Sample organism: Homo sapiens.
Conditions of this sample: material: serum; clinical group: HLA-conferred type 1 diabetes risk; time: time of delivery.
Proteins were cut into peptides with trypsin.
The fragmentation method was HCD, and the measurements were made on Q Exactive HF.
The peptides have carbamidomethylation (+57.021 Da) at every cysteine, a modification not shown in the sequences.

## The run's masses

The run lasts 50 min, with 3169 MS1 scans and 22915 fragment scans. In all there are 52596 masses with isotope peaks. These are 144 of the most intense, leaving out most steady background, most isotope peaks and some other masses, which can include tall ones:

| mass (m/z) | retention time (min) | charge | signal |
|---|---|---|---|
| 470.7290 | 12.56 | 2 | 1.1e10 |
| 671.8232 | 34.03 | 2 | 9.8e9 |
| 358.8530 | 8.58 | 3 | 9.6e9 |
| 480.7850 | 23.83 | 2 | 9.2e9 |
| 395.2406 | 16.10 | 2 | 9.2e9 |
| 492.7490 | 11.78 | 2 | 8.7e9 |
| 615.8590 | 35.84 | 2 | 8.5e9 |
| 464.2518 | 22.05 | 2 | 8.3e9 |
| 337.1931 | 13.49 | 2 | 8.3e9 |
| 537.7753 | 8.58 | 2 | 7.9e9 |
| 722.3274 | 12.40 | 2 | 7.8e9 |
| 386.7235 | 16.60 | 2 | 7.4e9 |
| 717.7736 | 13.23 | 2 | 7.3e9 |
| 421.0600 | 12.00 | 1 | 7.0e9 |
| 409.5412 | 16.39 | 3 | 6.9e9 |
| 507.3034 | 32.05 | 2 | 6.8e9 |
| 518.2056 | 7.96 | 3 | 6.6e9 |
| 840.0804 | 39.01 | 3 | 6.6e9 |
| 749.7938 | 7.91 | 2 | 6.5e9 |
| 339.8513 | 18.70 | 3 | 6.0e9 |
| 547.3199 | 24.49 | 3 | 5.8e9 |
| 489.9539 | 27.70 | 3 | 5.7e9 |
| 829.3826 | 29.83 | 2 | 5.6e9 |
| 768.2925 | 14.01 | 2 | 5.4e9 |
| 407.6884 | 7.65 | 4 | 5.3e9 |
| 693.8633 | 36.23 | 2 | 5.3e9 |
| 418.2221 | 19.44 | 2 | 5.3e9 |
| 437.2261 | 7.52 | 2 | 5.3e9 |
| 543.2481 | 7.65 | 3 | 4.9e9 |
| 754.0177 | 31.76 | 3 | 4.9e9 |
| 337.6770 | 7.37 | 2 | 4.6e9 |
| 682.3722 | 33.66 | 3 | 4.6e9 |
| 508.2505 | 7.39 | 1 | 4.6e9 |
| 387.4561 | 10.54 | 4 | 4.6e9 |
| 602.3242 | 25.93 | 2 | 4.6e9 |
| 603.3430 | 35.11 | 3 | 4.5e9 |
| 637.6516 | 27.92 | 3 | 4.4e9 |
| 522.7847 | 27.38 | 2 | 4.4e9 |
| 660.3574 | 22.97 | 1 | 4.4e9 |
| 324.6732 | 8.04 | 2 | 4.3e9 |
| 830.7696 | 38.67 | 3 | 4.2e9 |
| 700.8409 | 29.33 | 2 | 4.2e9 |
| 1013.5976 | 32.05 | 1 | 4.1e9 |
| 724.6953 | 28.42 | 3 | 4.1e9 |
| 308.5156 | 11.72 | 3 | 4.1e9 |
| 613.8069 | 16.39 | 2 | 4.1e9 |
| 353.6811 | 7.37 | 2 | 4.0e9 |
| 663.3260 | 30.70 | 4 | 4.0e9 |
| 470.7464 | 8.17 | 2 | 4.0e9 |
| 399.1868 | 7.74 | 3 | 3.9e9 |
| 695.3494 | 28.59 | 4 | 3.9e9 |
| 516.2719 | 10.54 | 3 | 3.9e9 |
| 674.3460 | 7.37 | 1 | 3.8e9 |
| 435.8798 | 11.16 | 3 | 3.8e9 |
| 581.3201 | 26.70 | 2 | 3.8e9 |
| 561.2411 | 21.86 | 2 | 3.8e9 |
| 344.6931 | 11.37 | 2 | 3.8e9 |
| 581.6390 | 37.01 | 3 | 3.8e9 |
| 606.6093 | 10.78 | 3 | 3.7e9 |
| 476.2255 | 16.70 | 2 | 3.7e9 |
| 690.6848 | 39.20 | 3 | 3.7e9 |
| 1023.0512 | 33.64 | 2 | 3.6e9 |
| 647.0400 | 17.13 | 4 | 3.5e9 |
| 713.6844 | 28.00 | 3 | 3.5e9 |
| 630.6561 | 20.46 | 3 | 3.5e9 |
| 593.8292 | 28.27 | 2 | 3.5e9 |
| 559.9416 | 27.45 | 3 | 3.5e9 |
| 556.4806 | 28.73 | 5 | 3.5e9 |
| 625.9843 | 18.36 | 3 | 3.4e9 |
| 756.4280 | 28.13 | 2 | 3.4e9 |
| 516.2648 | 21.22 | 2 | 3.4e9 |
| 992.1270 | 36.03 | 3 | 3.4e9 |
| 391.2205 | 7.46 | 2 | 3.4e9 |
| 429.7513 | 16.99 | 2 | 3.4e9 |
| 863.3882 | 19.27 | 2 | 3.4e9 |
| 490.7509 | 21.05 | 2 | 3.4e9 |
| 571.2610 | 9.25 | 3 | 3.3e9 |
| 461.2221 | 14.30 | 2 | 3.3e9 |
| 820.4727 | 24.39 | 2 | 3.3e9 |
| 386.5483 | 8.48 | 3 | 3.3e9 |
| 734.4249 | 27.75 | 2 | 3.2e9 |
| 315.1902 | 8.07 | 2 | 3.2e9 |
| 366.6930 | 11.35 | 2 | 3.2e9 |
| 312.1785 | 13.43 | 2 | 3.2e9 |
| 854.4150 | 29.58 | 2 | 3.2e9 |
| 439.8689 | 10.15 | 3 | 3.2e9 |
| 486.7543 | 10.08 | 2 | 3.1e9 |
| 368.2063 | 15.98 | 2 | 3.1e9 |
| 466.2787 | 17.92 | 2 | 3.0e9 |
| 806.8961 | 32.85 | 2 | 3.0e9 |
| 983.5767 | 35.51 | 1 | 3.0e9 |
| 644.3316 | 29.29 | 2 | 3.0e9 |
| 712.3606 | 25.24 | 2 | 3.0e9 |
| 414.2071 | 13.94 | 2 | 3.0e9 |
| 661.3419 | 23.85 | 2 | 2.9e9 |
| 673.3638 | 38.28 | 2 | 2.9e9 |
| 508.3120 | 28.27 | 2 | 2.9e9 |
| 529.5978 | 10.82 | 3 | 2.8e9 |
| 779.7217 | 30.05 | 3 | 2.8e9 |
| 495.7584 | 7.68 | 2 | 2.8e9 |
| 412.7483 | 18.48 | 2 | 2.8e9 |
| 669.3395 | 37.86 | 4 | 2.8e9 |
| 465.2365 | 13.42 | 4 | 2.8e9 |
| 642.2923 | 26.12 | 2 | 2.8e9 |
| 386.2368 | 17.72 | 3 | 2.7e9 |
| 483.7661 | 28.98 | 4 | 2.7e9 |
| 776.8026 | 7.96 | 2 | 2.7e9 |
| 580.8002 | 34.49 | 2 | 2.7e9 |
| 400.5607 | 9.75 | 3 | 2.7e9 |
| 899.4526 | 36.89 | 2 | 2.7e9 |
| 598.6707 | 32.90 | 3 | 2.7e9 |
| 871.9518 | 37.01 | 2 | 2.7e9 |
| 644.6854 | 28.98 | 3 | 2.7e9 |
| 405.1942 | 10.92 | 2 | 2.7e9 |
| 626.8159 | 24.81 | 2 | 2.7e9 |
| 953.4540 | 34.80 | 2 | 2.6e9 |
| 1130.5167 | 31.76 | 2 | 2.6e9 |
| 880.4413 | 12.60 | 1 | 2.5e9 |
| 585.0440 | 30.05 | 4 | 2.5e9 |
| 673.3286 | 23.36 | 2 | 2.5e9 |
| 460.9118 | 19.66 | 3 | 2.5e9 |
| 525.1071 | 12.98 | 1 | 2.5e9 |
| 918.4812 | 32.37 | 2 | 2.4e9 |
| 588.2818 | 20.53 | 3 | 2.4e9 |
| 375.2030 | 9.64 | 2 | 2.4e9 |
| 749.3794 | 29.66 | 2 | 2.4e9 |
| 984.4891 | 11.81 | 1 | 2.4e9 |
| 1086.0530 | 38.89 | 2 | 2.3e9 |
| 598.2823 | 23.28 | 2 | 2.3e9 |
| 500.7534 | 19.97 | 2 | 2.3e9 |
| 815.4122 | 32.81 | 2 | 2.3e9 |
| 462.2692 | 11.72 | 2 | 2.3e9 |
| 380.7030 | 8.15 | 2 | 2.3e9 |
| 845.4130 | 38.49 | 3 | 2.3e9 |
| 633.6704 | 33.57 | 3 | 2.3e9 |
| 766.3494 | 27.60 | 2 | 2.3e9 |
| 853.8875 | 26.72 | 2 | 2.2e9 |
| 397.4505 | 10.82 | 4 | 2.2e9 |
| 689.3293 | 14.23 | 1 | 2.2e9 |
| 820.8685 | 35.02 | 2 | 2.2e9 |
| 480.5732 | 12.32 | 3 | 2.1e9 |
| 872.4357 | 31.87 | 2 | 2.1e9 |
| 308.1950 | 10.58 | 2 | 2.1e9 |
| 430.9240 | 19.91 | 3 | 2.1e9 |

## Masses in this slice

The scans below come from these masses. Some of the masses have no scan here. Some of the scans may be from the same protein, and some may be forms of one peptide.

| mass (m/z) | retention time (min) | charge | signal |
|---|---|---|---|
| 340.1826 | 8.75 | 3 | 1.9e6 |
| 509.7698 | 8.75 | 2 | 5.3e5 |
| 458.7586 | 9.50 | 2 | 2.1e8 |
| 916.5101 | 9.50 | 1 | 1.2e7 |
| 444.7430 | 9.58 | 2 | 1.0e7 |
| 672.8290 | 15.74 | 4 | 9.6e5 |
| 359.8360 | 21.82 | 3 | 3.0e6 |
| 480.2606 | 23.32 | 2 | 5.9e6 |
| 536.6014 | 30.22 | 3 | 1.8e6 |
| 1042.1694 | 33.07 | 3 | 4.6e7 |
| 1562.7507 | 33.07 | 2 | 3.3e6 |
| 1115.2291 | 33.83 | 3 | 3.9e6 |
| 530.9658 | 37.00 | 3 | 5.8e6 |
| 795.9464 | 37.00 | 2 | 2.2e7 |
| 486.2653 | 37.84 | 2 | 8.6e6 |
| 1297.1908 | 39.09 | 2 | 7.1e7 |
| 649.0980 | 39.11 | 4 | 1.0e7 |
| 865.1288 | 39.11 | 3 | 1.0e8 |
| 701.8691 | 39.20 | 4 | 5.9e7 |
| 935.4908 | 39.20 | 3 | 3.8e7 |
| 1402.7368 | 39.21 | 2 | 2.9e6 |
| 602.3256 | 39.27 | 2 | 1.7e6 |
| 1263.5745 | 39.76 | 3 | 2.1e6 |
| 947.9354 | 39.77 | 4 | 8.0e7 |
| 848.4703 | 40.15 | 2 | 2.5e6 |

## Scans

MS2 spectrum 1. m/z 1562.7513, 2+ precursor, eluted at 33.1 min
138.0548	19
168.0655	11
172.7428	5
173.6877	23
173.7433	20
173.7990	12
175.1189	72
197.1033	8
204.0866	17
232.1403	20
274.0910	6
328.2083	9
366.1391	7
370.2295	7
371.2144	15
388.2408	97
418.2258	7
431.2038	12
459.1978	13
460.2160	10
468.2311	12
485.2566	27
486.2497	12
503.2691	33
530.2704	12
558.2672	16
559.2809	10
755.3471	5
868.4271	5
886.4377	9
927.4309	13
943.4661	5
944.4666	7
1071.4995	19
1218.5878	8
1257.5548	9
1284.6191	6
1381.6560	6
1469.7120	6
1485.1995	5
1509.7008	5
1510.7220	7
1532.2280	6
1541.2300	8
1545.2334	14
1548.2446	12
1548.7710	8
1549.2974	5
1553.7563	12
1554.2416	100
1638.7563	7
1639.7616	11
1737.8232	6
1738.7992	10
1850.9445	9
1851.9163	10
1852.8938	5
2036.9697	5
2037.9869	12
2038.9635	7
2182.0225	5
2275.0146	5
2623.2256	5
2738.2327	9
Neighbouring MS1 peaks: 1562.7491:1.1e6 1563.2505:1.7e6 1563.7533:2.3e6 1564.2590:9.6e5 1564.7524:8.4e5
Assignment: FSSHVGGTLGQFYQEVLWGSPAASDDGRR (99%)
Assigned peaks: [(1554.24, "precursor-NH3^2+"), (388.24, "y3"), (175.12, "y1"), (503.27, "y4"), (485.26, "y4-H2O"), (558.27, "b5"), (371.21, "y3-NH3"), (459.20, "b4"), (927.43, "y9-NH3"), (1553.76, "precursor-H2O^2+"), (431.20, "a4"), (530.27, "a5"), (486.25, "y4-NH3"), (2037.99, "b18 13C"), (1639.76, "b15 13C"), (886.44, "b9"), (1257.55, "y12-NH3"), (1218.59, "b12"), (1638.76, "b15"), (370.23, "y3-H2O"), (944.47, "y9"), (1381.66, "b13"), (1737.82, "b16"), (1469.71, "y14-NH3"), (755.35, "b14^2+"), (2036.97, "b18"), (1509.70, "b14"), (2182.02, "y19"), (868.43, "b9-H2O"), (943.47, "b10")]

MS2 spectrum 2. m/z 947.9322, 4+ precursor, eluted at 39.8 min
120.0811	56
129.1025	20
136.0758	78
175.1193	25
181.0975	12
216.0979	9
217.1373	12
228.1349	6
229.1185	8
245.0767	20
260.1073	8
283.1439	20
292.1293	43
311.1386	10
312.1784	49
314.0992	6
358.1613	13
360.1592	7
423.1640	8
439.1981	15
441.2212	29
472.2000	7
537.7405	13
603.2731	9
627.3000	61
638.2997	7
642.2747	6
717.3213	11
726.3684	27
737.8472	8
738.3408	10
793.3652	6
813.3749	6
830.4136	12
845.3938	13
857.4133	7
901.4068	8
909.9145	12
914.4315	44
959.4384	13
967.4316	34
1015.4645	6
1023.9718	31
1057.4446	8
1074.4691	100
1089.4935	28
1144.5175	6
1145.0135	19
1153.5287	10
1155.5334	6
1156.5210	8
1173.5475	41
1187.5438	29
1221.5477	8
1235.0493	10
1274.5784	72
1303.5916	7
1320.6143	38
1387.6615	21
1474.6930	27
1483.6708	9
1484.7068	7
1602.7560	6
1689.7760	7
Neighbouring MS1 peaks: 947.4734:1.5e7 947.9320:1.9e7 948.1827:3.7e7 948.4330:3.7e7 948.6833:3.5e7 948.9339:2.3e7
Assignment: VKDMENLEDVFYQMIDESQSLSLCGMVWEHR (98%)
Assigned peaks: [(1074.47, "b9"), (136.08, "immonium Y"), (1274.58, "y10"), (627.30, "y4"), (120.08, "immonium F"), (312.18, "y2"), (914.43, "y7"), (292.13, "internal YQ"), (1173.55, "b10"), (1320.61, "b11"), (967.43, "y16^2+"), (1023.97, "y17^2+"), (441.22, "y3"), (1187.54, "y9"), (1089.49, "y18^2+"), (726.37, "y5"), (1474.69, "y12"), (175.12, "y1"), (1387.66, "y11"), (283.14, "internal FY-CO"), (245.08, "internal ED"), (1145.01, "y19-NH3^2+"), (439.20, "internal FYQ"), (959.44, "b8"), (358.16, "internal LED"), (845.39, "y14^2+"), (537.74, "b9^2+"), (909.91, "y15^2+"), (830.41, "b7"), (717.32, "b6"), (311.14, "internal FY"), (1153.53, "y19^2+"), (1235.05, "y20^2+"), (603.27, "b5"), (1483.67, "b12"), (216.10, "internal SQ"), (229.12, "internal ID"), (737.85, "y12^2+"), (260.11, "internal QM"), (1156.52, "b10-NH3"), (1057.44, "b9-NH3"), (901.41, "y15-NH3^2+"), (857.41, "y6"), (1303.59, "b11-NH3"), (360.16, "internal MID"), (1689.78, "y14"), (1155.53, "b10-H2O"), (228.13, "internal NL"), (813.37, "b7-NH3"), (793.37, "y13-NH3^2+"), (1015.46, "y17-NH3^2+"), (1144.52, "y19-H2O^2+"), (1602.76, "y13")]

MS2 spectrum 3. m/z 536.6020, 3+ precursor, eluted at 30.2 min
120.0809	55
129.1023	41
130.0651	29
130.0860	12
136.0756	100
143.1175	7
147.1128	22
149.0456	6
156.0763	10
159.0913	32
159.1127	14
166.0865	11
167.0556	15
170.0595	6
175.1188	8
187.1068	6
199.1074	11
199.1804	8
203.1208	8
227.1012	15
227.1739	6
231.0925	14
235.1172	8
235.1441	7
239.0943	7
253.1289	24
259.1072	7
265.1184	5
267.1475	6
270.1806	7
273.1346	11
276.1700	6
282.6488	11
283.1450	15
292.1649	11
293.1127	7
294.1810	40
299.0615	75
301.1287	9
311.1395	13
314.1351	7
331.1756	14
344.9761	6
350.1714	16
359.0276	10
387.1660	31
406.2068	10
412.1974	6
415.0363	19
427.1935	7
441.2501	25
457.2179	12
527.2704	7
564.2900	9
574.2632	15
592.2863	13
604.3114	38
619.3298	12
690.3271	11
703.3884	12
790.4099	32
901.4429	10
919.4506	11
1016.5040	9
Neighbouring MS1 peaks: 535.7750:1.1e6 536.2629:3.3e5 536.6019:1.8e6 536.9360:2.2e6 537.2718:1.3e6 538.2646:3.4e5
Assignment: YKNWPESVYFFK (99%)
Assigned peaks: [(136.08, "immonium Y"), (120.08, "immonium F"), (129.10, "y1-H2O"), (294.18, "y2"), (604.31, "y4"), (159.09, "immonium W"), (790.41, "y6"), (441.25, "y3"), (147.11, "y1"), (350.17, "internal SVY"), (227.10, "internal PE"), (283.15, "internal YF-CO"), (159.11, "internal SV-CO"), (592.29, "b4"), (311.14, "internal YF"), (703.39, "y5"), (130.09, "y1-NH3"), (292.16, "b2"), (919.45, "y7"), (273.13, "internal NW-CO"), (199.11, "internal PE-CO"), (406.21, "b3"), (901.44, "y7-H2O"), (301.13, "internal NW"), (1016.50, "y8"), (564.29, "a4"), (314.14, "internal PES"), (276.17, "y2-H2O"), (187.11, "internal SV")]

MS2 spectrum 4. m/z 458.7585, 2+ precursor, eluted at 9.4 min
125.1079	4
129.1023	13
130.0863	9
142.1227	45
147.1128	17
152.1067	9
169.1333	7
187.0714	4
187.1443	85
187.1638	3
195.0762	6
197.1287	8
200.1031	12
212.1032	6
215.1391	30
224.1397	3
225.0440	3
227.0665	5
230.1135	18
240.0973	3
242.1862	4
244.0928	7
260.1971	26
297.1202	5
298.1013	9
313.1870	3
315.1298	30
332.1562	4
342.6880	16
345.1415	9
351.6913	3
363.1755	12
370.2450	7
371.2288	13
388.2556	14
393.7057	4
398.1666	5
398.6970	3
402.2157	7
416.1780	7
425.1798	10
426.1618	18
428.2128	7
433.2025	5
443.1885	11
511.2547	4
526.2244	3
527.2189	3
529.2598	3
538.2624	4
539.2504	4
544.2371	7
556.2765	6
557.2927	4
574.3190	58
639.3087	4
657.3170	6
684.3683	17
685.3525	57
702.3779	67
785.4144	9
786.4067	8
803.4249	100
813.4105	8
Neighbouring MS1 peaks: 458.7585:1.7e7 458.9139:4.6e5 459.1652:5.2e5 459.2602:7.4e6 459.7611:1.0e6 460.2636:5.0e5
Assignment: ITQDAQLK (99%)
Assigned peaks: [(803.42, "y7"), (187.14, "a2"), (702.38, "y6"), (574.32, "y5"), (685.35, "y6-NH3"), (215.14, "b2"), (315.13, "internal QDA"), (260.20, "y2"), (230.11, "internal TQ"), (684.37, "y6-H2O"), (147.11, "y1"), (342.69, "y6-H2O^2+"), (388.26, "y3"), (371.23, "y3-NH3"), (129.10, "y1-H2O"), (200.10, "internal AQ"), (443.19, "internal QDAQ"), (130.09, "y1-NH3"), (345.14, "internal TQD"), (785.41, "y7-H2O"), (197.13, "b2-H2O"), (370.25, "y3-H2O"), (416.18, "internal TQDA"), (244.09, "internal QD"), (428.21, "internal DAQL"), (402.22, "y7^2+"), (657.32, "b6"), (212.10, "internal TQ-H2O"), (557.29, "y5-NH3"), (242.19, "y2-H2O"), (639.31, "b6-H2O"), (393.71, "y7-NH3^2+"), (187.07, "internal DA"), (511.25, "b5-H2O"), (313.19, "internal AQL"), (351.69, "y6^2+"), (529.26, "b5")]

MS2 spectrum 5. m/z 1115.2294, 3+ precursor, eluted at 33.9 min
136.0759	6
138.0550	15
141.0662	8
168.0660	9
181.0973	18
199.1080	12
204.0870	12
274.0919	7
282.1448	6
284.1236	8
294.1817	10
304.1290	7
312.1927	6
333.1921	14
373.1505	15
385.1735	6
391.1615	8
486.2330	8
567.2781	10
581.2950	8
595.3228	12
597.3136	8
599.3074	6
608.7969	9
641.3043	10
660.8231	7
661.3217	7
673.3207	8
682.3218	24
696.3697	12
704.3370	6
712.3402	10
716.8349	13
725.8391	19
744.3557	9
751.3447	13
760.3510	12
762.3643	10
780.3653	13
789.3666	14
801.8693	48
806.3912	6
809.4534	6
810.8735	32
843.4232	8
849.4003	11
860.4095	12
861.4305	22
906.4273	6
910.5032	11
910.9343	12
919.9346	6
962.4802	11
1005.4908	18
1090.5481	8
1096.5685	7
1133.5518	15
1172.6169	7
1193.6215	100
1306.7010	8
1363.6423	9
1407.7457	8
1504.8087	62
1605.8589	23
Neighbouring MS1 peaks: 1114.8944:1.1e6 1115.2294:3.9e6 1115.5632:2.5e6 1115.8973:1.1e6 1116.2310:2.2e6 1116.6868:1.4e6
Assignment: IKDALTEFNEGGSLKQYDPHEPISYDVFK as its M+3 isotope (40%); anything else (60%)
Assigned peaks: [(1005.49, "b18^2+"), (860.41, "y14-H2O^2+"), (294.18, "y2"), (608.80, "y10-H2O^2+"), (673.32, "b13-NH3^2+"), (581.30, "b10^2+"), (1090.55, "y19^2+"), (136.08, "immonium Y")]

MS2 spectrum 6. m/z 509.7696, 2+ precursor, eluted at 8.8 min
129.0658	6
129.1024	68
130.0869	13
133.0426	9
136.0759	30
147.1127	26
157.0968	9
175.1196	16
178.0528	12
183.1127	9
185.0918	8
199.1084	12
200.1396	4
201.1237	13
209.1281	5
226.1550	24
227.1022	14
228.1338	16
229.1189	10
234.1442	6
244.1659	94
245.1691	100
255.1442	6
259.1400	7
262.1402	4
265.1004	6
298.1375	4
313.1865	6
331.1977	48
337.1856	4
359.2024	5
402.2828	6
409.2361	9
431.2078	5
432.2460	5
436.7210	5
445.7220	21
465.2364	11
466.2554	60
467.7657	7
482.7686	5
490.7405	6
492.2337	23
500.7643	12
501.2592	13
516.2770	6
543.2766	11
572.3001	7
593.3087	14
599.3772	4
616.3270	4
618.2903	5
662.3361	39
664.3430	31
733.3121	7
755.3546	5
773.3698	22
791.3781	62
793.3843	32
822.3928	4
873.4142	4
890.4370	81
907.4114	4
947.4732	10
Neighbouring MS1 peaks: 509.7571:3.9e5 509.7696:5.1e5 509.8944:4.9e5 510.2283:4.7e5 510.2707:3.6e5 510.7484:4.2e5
Assignment: KPEASFSPR (99%)
Assigned peaks: [(890.44, "y8"), (793.38, "y7"), (664.34, "y6"), (226.16, "b2"), (445.72, "y8^2+"), (175.12, "y1"), (593.31, "y5"), (501.26, "precursor-NH3^2+"), (500.76, "precursor-H2O^2+"), (255.14, "y2-NH3"), (436.72, "y8-H2O^2+"), (359.20, "y3"), (209.13, "b2-NH3"), (298.14, "internal PEA"), (873.41, "y8-NH3"), (337.19, "b3-H2O")]

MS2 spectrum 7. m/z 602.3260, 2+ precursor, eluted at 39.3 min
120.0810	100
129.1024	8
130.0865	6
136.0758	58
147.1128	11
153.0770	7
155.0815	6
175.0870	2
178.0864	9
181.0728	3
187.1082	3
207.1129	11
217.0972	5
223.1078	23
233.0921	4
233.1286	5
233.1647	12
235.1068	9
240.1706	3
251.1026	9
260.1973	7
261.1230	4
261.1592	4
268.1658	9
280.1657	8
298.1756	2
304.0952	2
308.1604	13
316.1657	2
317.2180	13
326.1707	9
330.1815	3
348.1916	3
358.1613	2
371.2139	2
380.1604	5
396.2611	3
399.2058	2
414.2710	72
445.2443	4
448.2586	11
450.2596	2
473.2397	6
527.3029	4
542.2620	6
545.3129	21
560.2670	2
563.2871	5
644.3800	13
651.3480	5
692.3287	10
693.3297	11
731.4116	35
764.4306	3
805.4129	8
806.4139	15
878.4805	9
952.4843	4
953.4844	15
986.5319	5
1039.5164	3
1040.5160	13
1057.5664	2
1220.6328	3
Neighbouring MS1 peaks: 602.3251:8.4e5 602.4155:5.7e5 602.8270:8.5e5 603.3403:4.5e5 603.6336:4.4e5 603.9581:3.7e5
Assignment: [Glu->pyro-Glu]-ETLFSVMPGLK (70%); anything else (30%)
Assigned peaks: [(120.08, "immonium F"), (414.27, "y4"), (731.41, "y7"), (545.31, "y5"), (644.38, "y6"), (317.22, "y3"), (308.16, "b3-H2O"), (233.16, "internal LF-CO"), (147.11, "y1"), (207.11, "internal FS-CO"), (878.48, "y8"), (268.17, "internal PGL"), (326.17, "b3"), (235.11, "internal FS"), (129.10, "y1-H2O"), (260.20, "y2"), (130.09, "y1-NH3"), (542.26, "b5-H2O"), (155.08, "internal PG"), (473.24, "b4"), (217.10, "internal FS-H2O"), (445.24, "a4"), (261.16, "internal LF"), (396.26, "y4-H2O"), (330.18, "internal LFS-H2O"), (187.11, "internal SV"), (348.19, "internal LFS"), (560.27, "b5"), (298.18, "a3"), (399.21, "internal MPGL")]

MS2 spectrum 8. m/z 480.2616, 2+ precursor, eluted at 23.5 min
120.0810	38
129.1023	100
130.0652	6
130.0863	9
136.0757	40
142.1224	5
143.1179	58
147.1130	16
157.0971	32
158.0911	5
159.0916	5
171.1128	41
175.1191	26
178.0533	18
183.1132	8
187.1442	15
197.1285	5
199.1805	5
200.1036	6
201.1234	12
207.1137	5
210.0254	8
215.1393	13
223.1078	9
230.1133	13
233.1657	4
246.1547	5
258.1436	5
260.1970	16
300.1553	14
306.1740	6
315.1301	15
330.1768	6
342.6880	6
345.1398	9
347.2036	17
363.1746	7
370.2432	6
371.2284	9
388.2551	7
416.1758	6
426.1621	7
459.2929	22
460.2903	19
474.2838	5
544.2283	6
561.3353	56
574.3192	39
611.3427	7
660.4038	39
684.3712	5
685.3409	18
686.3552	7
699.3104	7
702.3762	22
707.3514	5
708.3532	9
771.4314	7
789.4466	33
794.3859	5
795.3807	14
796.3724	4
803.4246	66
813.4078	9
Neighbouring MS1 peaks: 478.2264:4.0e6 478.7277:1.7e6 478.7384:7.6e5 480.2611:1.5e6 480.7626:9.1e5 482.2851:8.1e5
Against scan 4, this peptide measures about 43.01 Da heavier. Shared peaks include that scan's y1, y2, y3, y5, y6 and y7. Moved by the same mass: scan 4's b2 to 258.14.
Assignment: [Carbamyl]-ITQDAQLK (85%); anything else (15%)
Assigned peaks: [(129.10, "a1"), (803.42, "y7"), (574.32, "y5"), (157.10, "b1"), (702.38, "y6"), (459.29, "y4"), (260.20, "y2"), (147.11, "y1"), (315.13, "internal QDA"), (813.41, "b7"), (130.09, "y1-NH3"), (345.14, "internal TQD"), (371.23, "y3-NH3"), (388.26, "y3"), (416.18, "internal TQDA"), (342.69, "y6-H2O^2+"), (370.24, "y3-H2O"), (258.14, "b2"), (684.37, "y6-H2O")]

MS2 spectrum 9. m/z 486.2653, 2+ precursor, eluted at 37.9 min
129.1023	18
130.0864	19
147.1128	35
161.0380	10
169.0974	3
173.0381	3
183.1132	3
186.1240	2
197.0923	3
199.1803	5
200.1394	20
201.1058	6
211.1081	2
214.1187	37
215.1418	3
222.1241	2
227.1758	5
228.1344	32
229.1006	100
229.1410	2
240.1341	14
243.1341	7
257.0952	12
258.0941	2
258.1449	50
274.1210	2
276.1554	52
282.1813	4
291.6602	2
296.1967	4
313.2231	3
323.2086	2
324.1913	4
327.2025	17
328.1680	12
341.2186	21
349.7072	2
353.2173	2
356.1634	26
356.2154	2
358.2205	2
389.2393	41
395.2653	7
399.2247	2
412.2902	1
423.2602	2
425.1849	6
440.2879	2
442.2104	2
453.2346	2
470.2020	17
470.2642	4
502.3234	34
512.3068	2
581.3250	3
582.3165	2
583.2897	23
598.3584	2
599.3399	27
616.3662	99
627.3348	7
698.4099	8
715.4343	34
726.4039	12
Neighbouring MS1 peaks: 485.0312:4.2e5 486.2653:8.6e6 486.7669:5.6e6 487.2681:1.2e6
Assignment: unidentified

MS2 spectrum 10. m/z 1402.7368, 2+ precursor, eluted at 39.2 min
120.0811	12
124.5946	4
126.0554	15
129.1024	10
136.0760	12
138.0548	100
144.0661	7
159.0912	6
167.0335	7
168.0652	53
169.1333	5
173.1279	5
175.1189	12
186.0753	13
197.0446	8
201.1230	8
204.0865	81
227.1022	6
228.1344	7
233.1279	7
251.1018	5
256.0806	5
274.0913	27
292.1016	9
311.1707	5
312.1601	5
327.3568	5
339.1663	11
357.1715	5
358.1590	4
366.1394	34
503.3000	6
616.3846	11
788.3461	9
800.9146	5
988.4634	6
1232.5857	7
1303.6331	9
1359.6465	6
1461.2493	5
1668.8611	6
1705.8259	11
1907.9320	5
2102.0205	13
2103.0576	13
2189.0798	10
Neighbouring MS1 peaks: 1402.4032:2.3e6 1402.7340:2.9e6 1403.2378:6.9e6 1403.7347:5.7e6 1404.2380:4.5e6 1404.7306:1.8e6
Assignment: KNIFISPVSISMALAMLSLGTCGHTR (90%)
Assigned peaks: [(2102.02, "y20"), (120.08, "immonium F"), (175.12, "y1"), (1705.83, "y16"), (616.38, "b5"), (2189.08, "y21"), (788.35, "y7"), (1303.63, "y12"), (1232.59, "y11"), (503.30, "b4"), (988.46, "y9")]

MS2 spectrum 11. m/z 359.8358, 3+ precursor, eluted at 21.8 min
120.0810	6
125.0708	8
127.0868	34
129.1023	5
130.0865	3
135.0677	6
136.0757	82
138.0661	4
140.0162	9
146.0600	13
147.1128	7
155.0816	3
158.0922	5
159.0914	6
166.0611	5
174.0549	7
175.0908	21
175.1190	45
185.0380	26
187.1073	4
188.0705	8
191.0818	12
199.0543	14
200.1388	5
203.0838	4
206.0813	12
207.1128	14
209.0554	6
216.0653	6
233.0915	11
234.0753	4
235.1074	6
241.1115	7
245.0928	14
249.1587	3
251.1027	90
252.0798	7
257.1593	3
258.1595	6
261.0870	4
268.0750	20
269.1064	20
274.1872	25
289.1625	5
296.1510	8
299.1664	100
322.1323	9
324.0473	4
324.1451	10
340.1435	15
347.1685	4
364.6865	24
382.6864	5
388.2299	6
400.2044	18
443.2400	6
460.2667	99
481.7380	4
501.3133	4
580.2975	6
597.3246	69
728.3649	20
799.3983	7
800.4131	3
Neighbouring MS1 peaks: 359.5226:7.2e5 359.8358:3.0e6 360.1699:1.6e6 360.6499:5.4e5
Assignment: DYAMHWVR (99%)
Assigned peaks: [(299.17, "y4^2+"), (460.27, "y3"), (251.10, "a2"), (136.08, "immonium Y"), (597.32, "y4"), (175.12, "y1"), (274.19, "y2"), (364.69, "y5^2+"), (175.09, "internal AM-CO"), (728.36, "y5"), (269.11, "internal MH"), (400.20, "y6^2+"), (340.14, "internal AMH"), (207.11, "internal YA-CO"), (324.15, "internal HW"), (296.15, "internal HW-CO"), (241.11, "internal MH-CO"), (799.40, "y6"), (159.09, "immonium W"), (235.11, "internal YA"), (443.24, "y3-NH3"), (580.30, "y4-NH3"), (158.09, "y1-NH3"), (261.09, "b2-H2O"), (481.74, "y7^2+"), (203.08, "internal AM"), (257.16, "y2-NH3")]

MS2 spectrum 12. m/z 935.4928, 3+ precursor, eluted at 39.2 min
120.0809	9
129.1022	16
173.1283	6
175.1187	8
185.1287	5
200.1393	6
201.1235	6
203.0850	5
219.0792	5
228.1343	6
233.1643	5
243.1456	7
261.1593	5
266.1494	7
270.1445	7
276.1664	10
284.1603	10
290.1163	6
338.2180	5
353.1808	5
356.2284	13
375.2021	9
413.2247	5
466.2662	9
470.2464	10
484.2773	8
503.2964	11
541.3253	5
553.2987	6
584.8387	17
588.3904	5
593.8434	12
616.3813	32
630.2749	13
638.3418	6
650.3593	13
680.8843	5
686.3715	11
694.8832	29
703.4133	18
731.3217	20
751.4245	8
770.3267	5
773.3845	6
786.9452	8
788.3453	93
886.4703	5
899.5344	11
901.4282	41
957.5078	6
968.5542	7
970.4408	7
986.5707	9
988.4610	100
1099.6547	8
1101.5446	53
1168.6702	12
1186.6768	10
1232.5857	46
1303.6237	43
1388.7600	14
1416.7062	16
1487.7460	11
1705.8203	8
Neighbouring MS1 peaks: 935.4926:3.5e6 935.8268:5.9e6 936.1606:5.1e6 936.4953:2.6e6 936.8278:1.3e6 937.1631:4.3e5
Same neutral mass as scan 10, in a different charge state and at about the same time. Shared peaks include that scan's b4, b5, y1, y7, y9, y11, y12 and y16.
Assignment: KNIFISPVSISMALAMLSLGTCGHTR (99%)
Assigned peaks: [(988.46, "y9"), (788.35, "y7"), (1101.54, "y10"), (1232.59, "y11"), (1303.62, "y12"), (901.43, "y8"), (616.38, "b5"), (694.88, "b13^2+"), (731.32, "y6"), (703.41, "b6"), (584.84, "b11-H2O^2+"), (1416.71, "y13"), (1388.76, "b13"), (650.36, "b12-H2O^2+"), (356.23, "b3"), (630.27, "y5"), (1168.67, "b11-H2O"), (593.84, "b11^2+"), (503.30, "b4"), (899.53, "b8"), (1487.75, "y14"), (686.37, "b13-NH3^2+"), (284.16, "internal SPV"), (470.25, "y4"), (276.17, "y2"), (1186.68, "b11"), (120.08, "immonium F"), (375.20, "internal NIF"), (986.57, "b9"), (751.42, "b14^2+"), (1099.65, "b10"), (786.95, "b15^2+"), (175.12, "y1"), (1705.82, "y16"), (484.28, "internal PVSIS"), (266.15, "internal SPV-H2O"), (243.15, "b2"), (968.55, "b9-H2O"), (228.13, "internal NI"), (200.14, "internal NI-CO"), (290.12, "internal SMA"), (201.12, "internal IS"), (173.13, "internal IS-CO"), (338.22, "b3-H2O"), (261.16, "internal IF"), (413.22, "y3"), (185.13, "internal AL"), (588.39, "a5"), (541.33, "b10-H2O^2+"), (233.16, "internal IF-CO"), (203.09, "internal MA"), (219.08, "internal SM")]

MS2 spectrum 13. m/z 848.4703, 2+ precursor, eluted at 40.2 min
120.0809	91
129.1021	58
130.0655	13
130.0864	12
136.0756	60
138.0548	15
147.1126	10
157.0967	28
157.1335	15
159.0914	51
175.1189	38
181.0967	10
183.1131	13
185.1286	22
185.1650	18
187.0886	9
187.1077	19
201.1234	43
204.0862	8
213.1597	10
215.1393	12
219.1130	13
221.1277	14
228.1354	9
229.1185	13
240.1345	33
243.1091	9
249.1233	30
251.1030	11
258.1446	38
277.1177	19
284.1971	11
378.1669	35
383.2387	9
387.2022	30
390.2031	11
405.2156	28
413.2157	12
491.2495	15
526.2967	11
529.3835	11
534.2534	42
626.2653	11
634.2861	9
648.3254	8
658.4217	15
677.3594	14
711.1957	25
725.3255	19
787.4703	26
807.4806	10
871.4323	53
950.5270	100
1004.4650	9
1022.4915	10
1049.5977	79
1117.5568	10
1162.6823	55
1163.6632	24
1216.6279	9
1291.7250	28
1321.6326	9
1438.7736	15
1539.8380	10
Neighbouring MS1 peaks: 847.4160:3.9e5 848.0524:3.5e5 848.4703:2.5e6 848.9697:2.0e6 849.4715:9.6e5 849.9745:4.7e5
Assignment: [Carbamyl]-ITFELVYEELLKR (85%); anything else (15%)
Assigned peaks: [(950.53, "y7"), (120.08, "immonium F"), (1049.60, "y8"), (136.08, "immonium Y"), (129.10, "a1"), (1162.68, "y9"), (534.25, "b4"), (258.14, "b2"), (175.12, "y1"), (378.17, "internal TFE"), (240.13, "b2-H2O"), (249.12, "internal TF"), (387.20, "b3-H2O"), (1291.73, "y10"), (405.22, "b3"), (157.10, "b1"), (787.47, "y6"), (277.12, "internal FE"), (185.17, "internal LV-CO"), (491.25, "internal TFEL"), (658.42, "y5"), (1438.77, "y11"), (221.13, "internal TF-CO"), (390.20, "internal FEL"), (529.38, "y4"), (1539.84, "y12"), (213.16, "internal LV")]

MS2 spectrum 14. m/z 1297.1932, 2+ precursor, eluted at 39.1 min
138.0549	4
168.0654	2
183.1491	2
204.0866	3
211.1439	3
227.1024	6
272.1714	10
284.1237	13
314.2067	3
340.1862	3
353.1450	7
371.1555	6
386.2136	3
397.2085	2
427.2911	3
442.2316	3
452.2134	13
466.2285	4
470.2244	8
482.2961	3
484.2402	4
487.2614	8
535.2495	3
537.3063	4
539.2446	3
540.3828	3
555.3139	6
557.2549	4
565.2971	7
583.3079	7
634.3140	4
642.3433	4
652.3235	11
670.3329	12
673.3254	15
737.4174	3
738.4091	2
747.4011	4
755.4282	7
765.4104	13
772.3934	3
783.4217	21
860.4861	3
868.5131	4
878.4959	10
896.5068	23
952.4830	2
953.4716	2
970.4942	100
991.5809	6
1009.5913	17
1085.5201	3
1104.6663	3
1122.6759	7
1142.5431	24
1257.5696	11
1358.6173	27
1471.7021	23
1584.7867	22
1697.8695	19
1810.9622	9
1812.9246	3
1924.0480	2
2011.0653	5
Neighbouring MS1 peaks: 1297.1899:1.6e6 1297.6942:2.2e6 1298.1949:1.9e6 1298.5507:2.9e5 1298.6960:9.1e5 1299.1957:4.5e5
Assignment: LPEGSVSLIILLTDGDPTVGETNPR (99%)
Assigned peaks: [(970.49, "y9"), (1358.62, "y13"), (1142.54, "y11"), (896.51, "b9"), (1471.70, "y14"), (1584.79, "y15"), (783.42, "b8"), (1697.87, "y16"), (1009.59, "b10"), (673.33, "y6"), (765.41, "b8-H2O"), (284.12, "internal PEG"), (1257.57, "y12"), (652.32, "b7-H2O"), (272.17, "y2"), (878.50, "b9-H2O"), (1810.96, "y17"), (487.26, "y4"), (470.22, "internal PEGSV"), (1122.68, "b11"), (755.43, "a8"), (565.30, "b6-H2O"), (583.31, "b6"), (371.16, "internal PEGS"), (555.31, "a6"), (991.58, "b10-H2O"), (227.10, "internal PE"), (2011.07, "y19"), (466.23, "b5-H2O"), (484.24, "b5"), (868.51, "a9"), (557.25, "internal PEGSVS"), (772.39, "y7"), (1085.52, "y10"), (427.29, "internal SLII"), (211.14, "b2"), (1104.67, "b11-H2O"), (386.21, "y3"), (314.21, "internal SLI"), (340.19, "b3"), (183.15, "a2"), (952.48, "y9-H2O"), (1924.05, "y18"), (953.47, "y9-NH3"), (397.21, "b4")]

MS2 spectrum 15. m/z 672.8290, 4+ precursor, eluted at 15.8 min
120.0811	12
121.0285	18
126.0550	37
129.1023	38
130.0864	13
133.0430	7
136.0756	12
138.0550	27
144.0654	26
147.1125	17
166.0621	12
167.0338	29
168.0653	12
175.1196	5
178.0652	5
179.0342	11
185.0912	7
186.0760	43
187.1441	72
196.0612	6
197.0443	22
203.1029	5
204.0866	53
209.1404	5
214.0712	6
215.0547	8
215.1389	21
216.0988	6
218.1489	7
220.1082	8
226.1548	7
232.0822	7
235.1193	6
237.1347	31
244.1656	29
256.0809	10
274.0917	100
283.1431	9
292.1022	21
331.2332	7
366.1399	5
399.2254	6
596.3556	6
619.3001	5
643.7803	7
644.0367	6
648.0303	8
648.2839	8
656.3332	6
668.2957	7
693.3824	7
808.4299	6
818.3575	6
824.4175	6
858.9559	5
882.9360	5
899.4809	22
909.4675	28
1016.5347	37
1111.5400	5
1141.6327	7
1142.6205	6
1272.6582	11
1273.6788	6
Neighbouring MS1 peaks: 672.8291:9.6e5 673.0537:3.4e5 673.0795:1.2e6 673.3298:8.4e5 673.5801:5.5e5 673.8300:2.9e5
Assignment: TITTTEIMNKPEETAKPK + O-linked sugar of composition HexNAc1Hex1NeuAc1 (+656.228 Da) (site open) (90%)
Assigned peaks: [(274.09, "NeuAc-H2O oxonium"), (187.14, "a2"), (204.09, "HexNAc oxonium"), (186.08, "HexNAc-H2O oxonium"), (129.10, "y1-H2O"), (1016.53, "Y0^2+"), (244.17, "y2"), (909.47, "y16^2+"), (138.06, "HexNAc fragment oxonium"), (144.07, "HexNAc fragment oxonium"), (899.48, "y8"), (215.14, "b2"), (292.10, "NeuAc oxonium"), (147.11, "y1"), (130.09, "y1-NH3"), (168.07, "HexNAc-2H2O oxonium"), (1272.66, "y11"), (185.09, "internal TT-H2O"), (1141.63, "y10"), (226.15, "y2-H2O"), (693.38, "y12^2+"), (399.23, "b4-H2O"), (808.43, "y14^2+"), (203.10, "internal TT"), (858.96, "y15^2+"), (366.14, "HexHexNAc oxonium")]

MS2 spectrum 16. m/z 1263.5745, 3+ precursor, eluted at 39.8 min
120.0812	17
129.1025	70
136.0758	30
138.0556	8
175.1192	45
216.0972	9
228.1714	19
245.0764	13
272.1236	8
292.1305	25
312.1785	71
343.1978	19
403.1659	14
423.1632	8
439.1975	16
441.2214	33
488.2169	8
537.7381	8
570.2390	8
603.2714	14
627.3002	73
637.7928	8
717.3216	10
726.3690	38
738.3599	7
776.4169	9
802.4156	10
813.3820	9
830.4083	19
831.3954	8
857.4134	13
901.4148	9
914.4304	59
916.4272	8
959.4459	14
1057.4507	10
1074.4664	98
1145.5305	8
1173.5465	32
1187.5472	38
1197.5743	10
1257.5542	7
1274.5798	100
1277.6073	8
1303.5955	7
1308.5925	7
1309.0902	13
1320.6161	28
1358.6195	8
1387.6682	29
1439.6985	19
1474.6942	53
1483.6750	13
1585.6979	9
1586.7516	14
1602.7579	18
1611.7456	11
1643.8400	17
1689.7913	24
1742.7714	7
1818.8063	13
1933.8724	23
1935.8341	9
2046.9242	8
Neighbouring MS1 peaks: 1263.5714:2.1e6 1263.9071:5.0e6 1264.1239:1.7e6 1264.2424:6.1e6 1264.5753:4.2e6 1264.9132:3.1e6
Same neutral mass as scan 2, in a different charge state and at about the same time. The peaks in common include scan 2's y6, y7, y9, y10, y11, y12, y13 and y14.
Assignment: VKDMENLEDVFYQMIDESQSLSLCGMVWEHR (95%)
Assigned peaks: [(1274.58, "y10"), (1074.47, "b9"), (627.30, "y4"), (312.18, "y2"), (914.43, "y7"), (1474.69, "y12"), (175.12, "y1"), (1187.55, "y9"), (726.37, "y5"), (441.22, "y3"), (1173.55, "b10"), (136.08, "immonium Y"), (1387.67, "y11"), (1320.62, "b11"), (292.13, "internal YQ"), (1689.79, "y14"), (1933.87, "y16"), (830.41, "b7"), (343.20, "b3"), (228.17, "b2"), (1602.76, "y13"), (120.08, "immonium F"), (439.20, "internal FYQ"), (603.27, "b5"), (959.45, "b8"), (1818.81, "y15"), (1483.68, "b12"), (1309.09, "y21^2+ 13C"), (245.08, "internal ED"), (857.41, "y6"), (1611.75, "b13"), (717.32, "b6"), (802.42, "a7"), (1057.45, "b9-NH3"), (813.38, "b7-NH3"), (216.10, "internal SQ"), (901.41, "y15-NH3^2+"), (2046.92, "y17"), (570.24, "internal FYQM"), (637.79, "y10^2+"), (488.22, "internal MENL"), (537.74, "b9^2+"), (1308.59, "y21^2+"), (1257.55, "precursor-H2O^3+"), (1742.77, "b14"), (1303.60, "b11-NH3")]

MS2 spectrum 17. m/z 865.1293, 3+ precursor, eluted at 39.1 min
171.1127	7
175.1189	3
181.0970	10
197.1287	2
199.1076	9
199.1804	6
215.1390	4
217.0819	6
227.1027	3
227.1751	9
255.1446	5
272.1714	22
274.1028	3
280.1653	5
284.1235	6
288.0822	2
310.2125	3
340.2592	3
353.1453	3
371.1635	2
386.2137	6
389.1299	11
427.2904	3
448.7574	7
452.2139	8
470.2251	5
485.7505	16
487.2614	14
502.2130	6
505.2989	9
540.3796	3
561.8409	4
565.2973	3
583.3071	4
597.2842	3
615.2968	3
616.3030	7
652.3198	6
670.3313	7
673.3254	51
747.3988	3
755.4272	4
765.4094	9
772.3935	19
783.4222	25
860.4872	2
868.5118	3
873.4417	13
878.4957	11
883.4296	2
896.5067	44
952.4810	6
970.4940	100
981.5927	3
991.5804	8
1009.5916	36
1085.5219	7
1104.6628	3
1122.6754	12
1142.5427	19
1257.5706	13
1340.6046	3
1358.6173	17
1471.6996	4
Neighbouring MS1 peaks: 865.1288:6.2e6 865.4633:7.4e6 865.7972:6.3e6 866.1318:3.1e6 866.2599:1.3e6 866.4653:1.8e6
Same neutral mass as scan 14, at another charge and at about the same time. Recurring here: that scan's y6, y7, y9, y10, y11, y12, y13 and y14.
Assignment: LPEGSVSLIILLTDGDPTVGETNPR (99%)
Assigned peaks: [(970.49, "y9"), (673.33, "y6"), (896.51, "b9"), (1009.59, "b10"), (783.42, "b8"), (272.17, "y2"), (1142.54, "y11"), (772.39, "y7"), (1358.62, "y13"), (485.75, "y9^2+"), (487.26, "y4"), (873.44, "y8"), (1257.57, "y12"), (1122.68, "b11"), (878.50, "b9-H2O"), (389.13, "internal TDGD"), (181.10, "internal PT-H2O"), (765.41, "b8-H2O"), (227.18, "internal LI"), (199.11, "internal PT"), (991.58, "b10-H2O"), (1085.52, "y10"), (616.30, "y5"), (171.11, "internal PT-CO"), (952.48, "y9-H2O"), (199.18, "internal LI-CO"), (386.21, "y3"), (217.08, "internal TD"), (284.12, "internal PEG"), (470.23, "internal PEGSV"), (255.14, "y2-NH3"), (1471.70, "y14"), (215.14, "internal LT"), (755.43, "a8"), (583.31, "b6"), (868.51, "a9"), (175.12, "y1"), (1104.66, "b11-H2O"), (227.10, "internal PE"), (565.30, "b6-H2O"), (340.26, "internal LII"), (274.10, "internal EGS"), (1340.60, "y13-H2O"), (981.59, "a10"), (427.29, "internal SLII"), (288.08, "internal DGD"), (197.13, "internal LT-H2O")]

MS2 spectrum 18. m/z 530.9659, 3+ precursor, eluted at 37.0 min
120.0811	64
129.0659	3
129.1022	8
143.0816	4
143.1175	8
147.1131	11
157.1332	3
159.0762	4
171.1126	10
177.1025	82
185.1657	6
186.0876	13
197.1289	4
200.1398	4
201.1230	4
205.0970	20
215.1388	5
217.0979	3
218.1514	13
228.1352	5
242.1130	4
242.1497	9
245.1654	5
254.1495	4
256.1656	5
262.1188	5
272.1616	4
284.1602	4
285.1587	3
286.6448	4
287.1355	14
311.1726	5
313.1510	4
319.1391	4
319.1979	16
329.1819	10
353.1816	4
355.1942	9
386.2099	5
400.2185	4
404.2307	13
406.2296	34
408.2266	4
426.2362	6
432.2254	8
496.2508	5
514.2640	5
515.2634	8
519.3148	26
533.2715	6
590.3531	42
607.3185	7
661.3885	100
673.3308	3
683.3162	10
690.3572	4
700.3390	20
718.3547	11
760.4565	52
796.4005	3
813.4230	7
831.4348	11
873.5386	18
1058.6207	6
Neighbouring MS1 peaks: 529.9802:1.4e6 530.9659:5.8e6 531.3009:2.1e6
Assignment: GFGGLTGQIVAALSTAK (99%)
Assigned peaks: [(661.39, "y7"), (177.10, "a2"), (120.08, "immonium F"), (760.46, "y8"), (590.35, "y6"), (406.23, "y4"), (519.31, "y5"), (700.34, "b8-H2O"), (205.10, "b2"), (873.54, "y9"), (319.20, "y3"), (287.14, "internal TGQ"), (186.09, "internal GQ"), (404.23, "a5"), (218.15, "y2"), (718.35, "b8"), (831.43, "b9"), (147.11, "y1"), (329.18, "internal GGLT"), (171.11, "internal GL"), (242.15, "internal QI"), (143.12, "internal GL-CO"), (432.23, "b5"), (515.26, "b6-H2O"), (129.10, "y1-H2O"), (813.42, "b9-H2O"), (1058.62, "y11"), (533.27, "b6"), (256.17, "internal AAL"), (228.14, "internal GGL"), (262.12, "b3"), (215.14, "internal LT"), (143.08, "internal AA"), (272.16, "internal GLT"), (400.22, "internal LTGQ"), (200.14, "y2-H2O"), (690.36, "a8"), (197.13, "internal LT-H2O"), (159.08, "internal TG"), (254.15, "internal GLT-H2O"), (319.14, "b4"), (201.12, "y2-NH3")]

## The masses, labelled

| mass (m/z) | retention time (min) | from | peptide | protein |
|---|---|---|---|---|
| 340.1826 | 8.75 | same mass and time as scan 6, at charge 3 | KPEASFSPR | ITIH4 |
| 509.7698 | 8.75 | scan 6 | KPEASFSPR | ITIH4 |
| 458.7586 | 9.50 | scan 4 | ITQDAQLK | SERPINA6 |
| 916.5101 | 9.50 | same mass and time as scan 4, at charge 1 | ITQDAQLK | SERPINA6 |
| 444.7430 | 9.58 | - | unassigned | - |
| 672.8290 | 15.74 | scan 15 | TITTTEIMNKPEETAKPK and O-linked sugar of composition HexNAc1Hex1NeuAc1 (+656.228 Da), position not fixed by the fragments | PRG4 |
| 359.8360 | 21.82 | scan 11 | DYAMHWVR | IGHV3-43D (or a close relative) |
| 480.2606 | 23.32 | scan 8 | [Carbamyl]-ITQDAQLK | SERPINA6 |
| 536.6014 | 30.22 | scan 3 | YKNWPESVYFFK | PRG4 |
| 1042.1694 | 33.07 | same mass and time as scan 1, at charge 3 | FSSHVGGTLGQFYQEVLWGSPAASDDGRR | ITIH4 |
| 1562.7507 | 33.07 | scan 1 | FSSHVGGTLGQFYQEVLWGSPAASDDGRR | ITIH4 |
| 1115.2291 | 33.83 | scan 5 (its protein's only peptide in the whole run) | IKDALTEFNEGGSLKQYDPHEPISYDVFK as its M+3 isotope (only a guess) | DGKG, if the peptide is right (rests on one peptide) |
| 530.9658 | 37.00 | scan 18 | GFGGLTGQIVAALSTAK | PRG4 |
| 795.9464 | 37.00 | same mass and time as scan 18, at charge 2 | GFGGLTGQIVAALSTAK | PRG4 |
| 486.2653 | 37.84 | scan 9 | unassigned | - |
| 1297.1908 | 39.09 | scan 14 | LPEGSVSLIILLTDGDPTVGETNPR | ITIH4 |
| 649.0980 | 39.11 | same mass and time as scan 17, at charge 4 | LPEGSVSLIILLTDGDPTVGETNPR | ITIH4 |
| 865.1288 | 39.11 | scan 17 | LPEGSVSLIILLTDGDPTVGETNPR | ITIH4 |
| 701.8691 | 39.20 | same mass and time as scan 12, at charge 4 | KNIFISPVSISMALAMLSLGTCGHTR | SERPINA6 |
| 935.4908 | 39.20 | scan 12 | KNIFISPVSISMALAMLSLGTCGHTR | SERPINA6 |
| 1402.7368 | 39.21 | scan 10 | KNIFISPVSISMALAMLSLGTCGHTR | SERPINA6 |
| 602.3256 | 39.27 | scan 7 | [Glu->pyro-Glu]-ETLFSVMPGLK (uncertain) | ITIH4, if the peptide is right |
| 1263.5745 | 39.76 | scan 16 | VKDMENLEDVFYQMIDESQSLSLCGMVWEHR | CFB |
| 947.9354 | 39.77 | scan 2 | VKDMENLEDVFYQMIDESQSLSLCGMVWEHR | CFB |
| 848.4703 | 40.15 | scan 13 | [Carbamyl]-ITFELVYEELLKR | ITIH4 |

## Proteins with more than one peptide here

- Scans 1, 6, 13, 14 and 17: 4 peptides of Inter-alpha-trypsin inhibitor heavy chain H4 (ITIH4, Q14624). These scans cover residues 140-152, 372-396, 636-644 and 867-895 of its 930 residues. Scan 7 may belong here too.
- Scans 3, 15 and 18: 3 peptides of Proteoglycan 4 (PRG4, Q92954). These scans cover residues 991-1008 and 1235-1263 of its 1404 residues.
- Scans 4, 8, 10 and 12: 2 peptides of Corticosteroid-binding globulin (SERPINA6, P08185). These scans cover residues 61-86 and 334-341 of its 405 residues.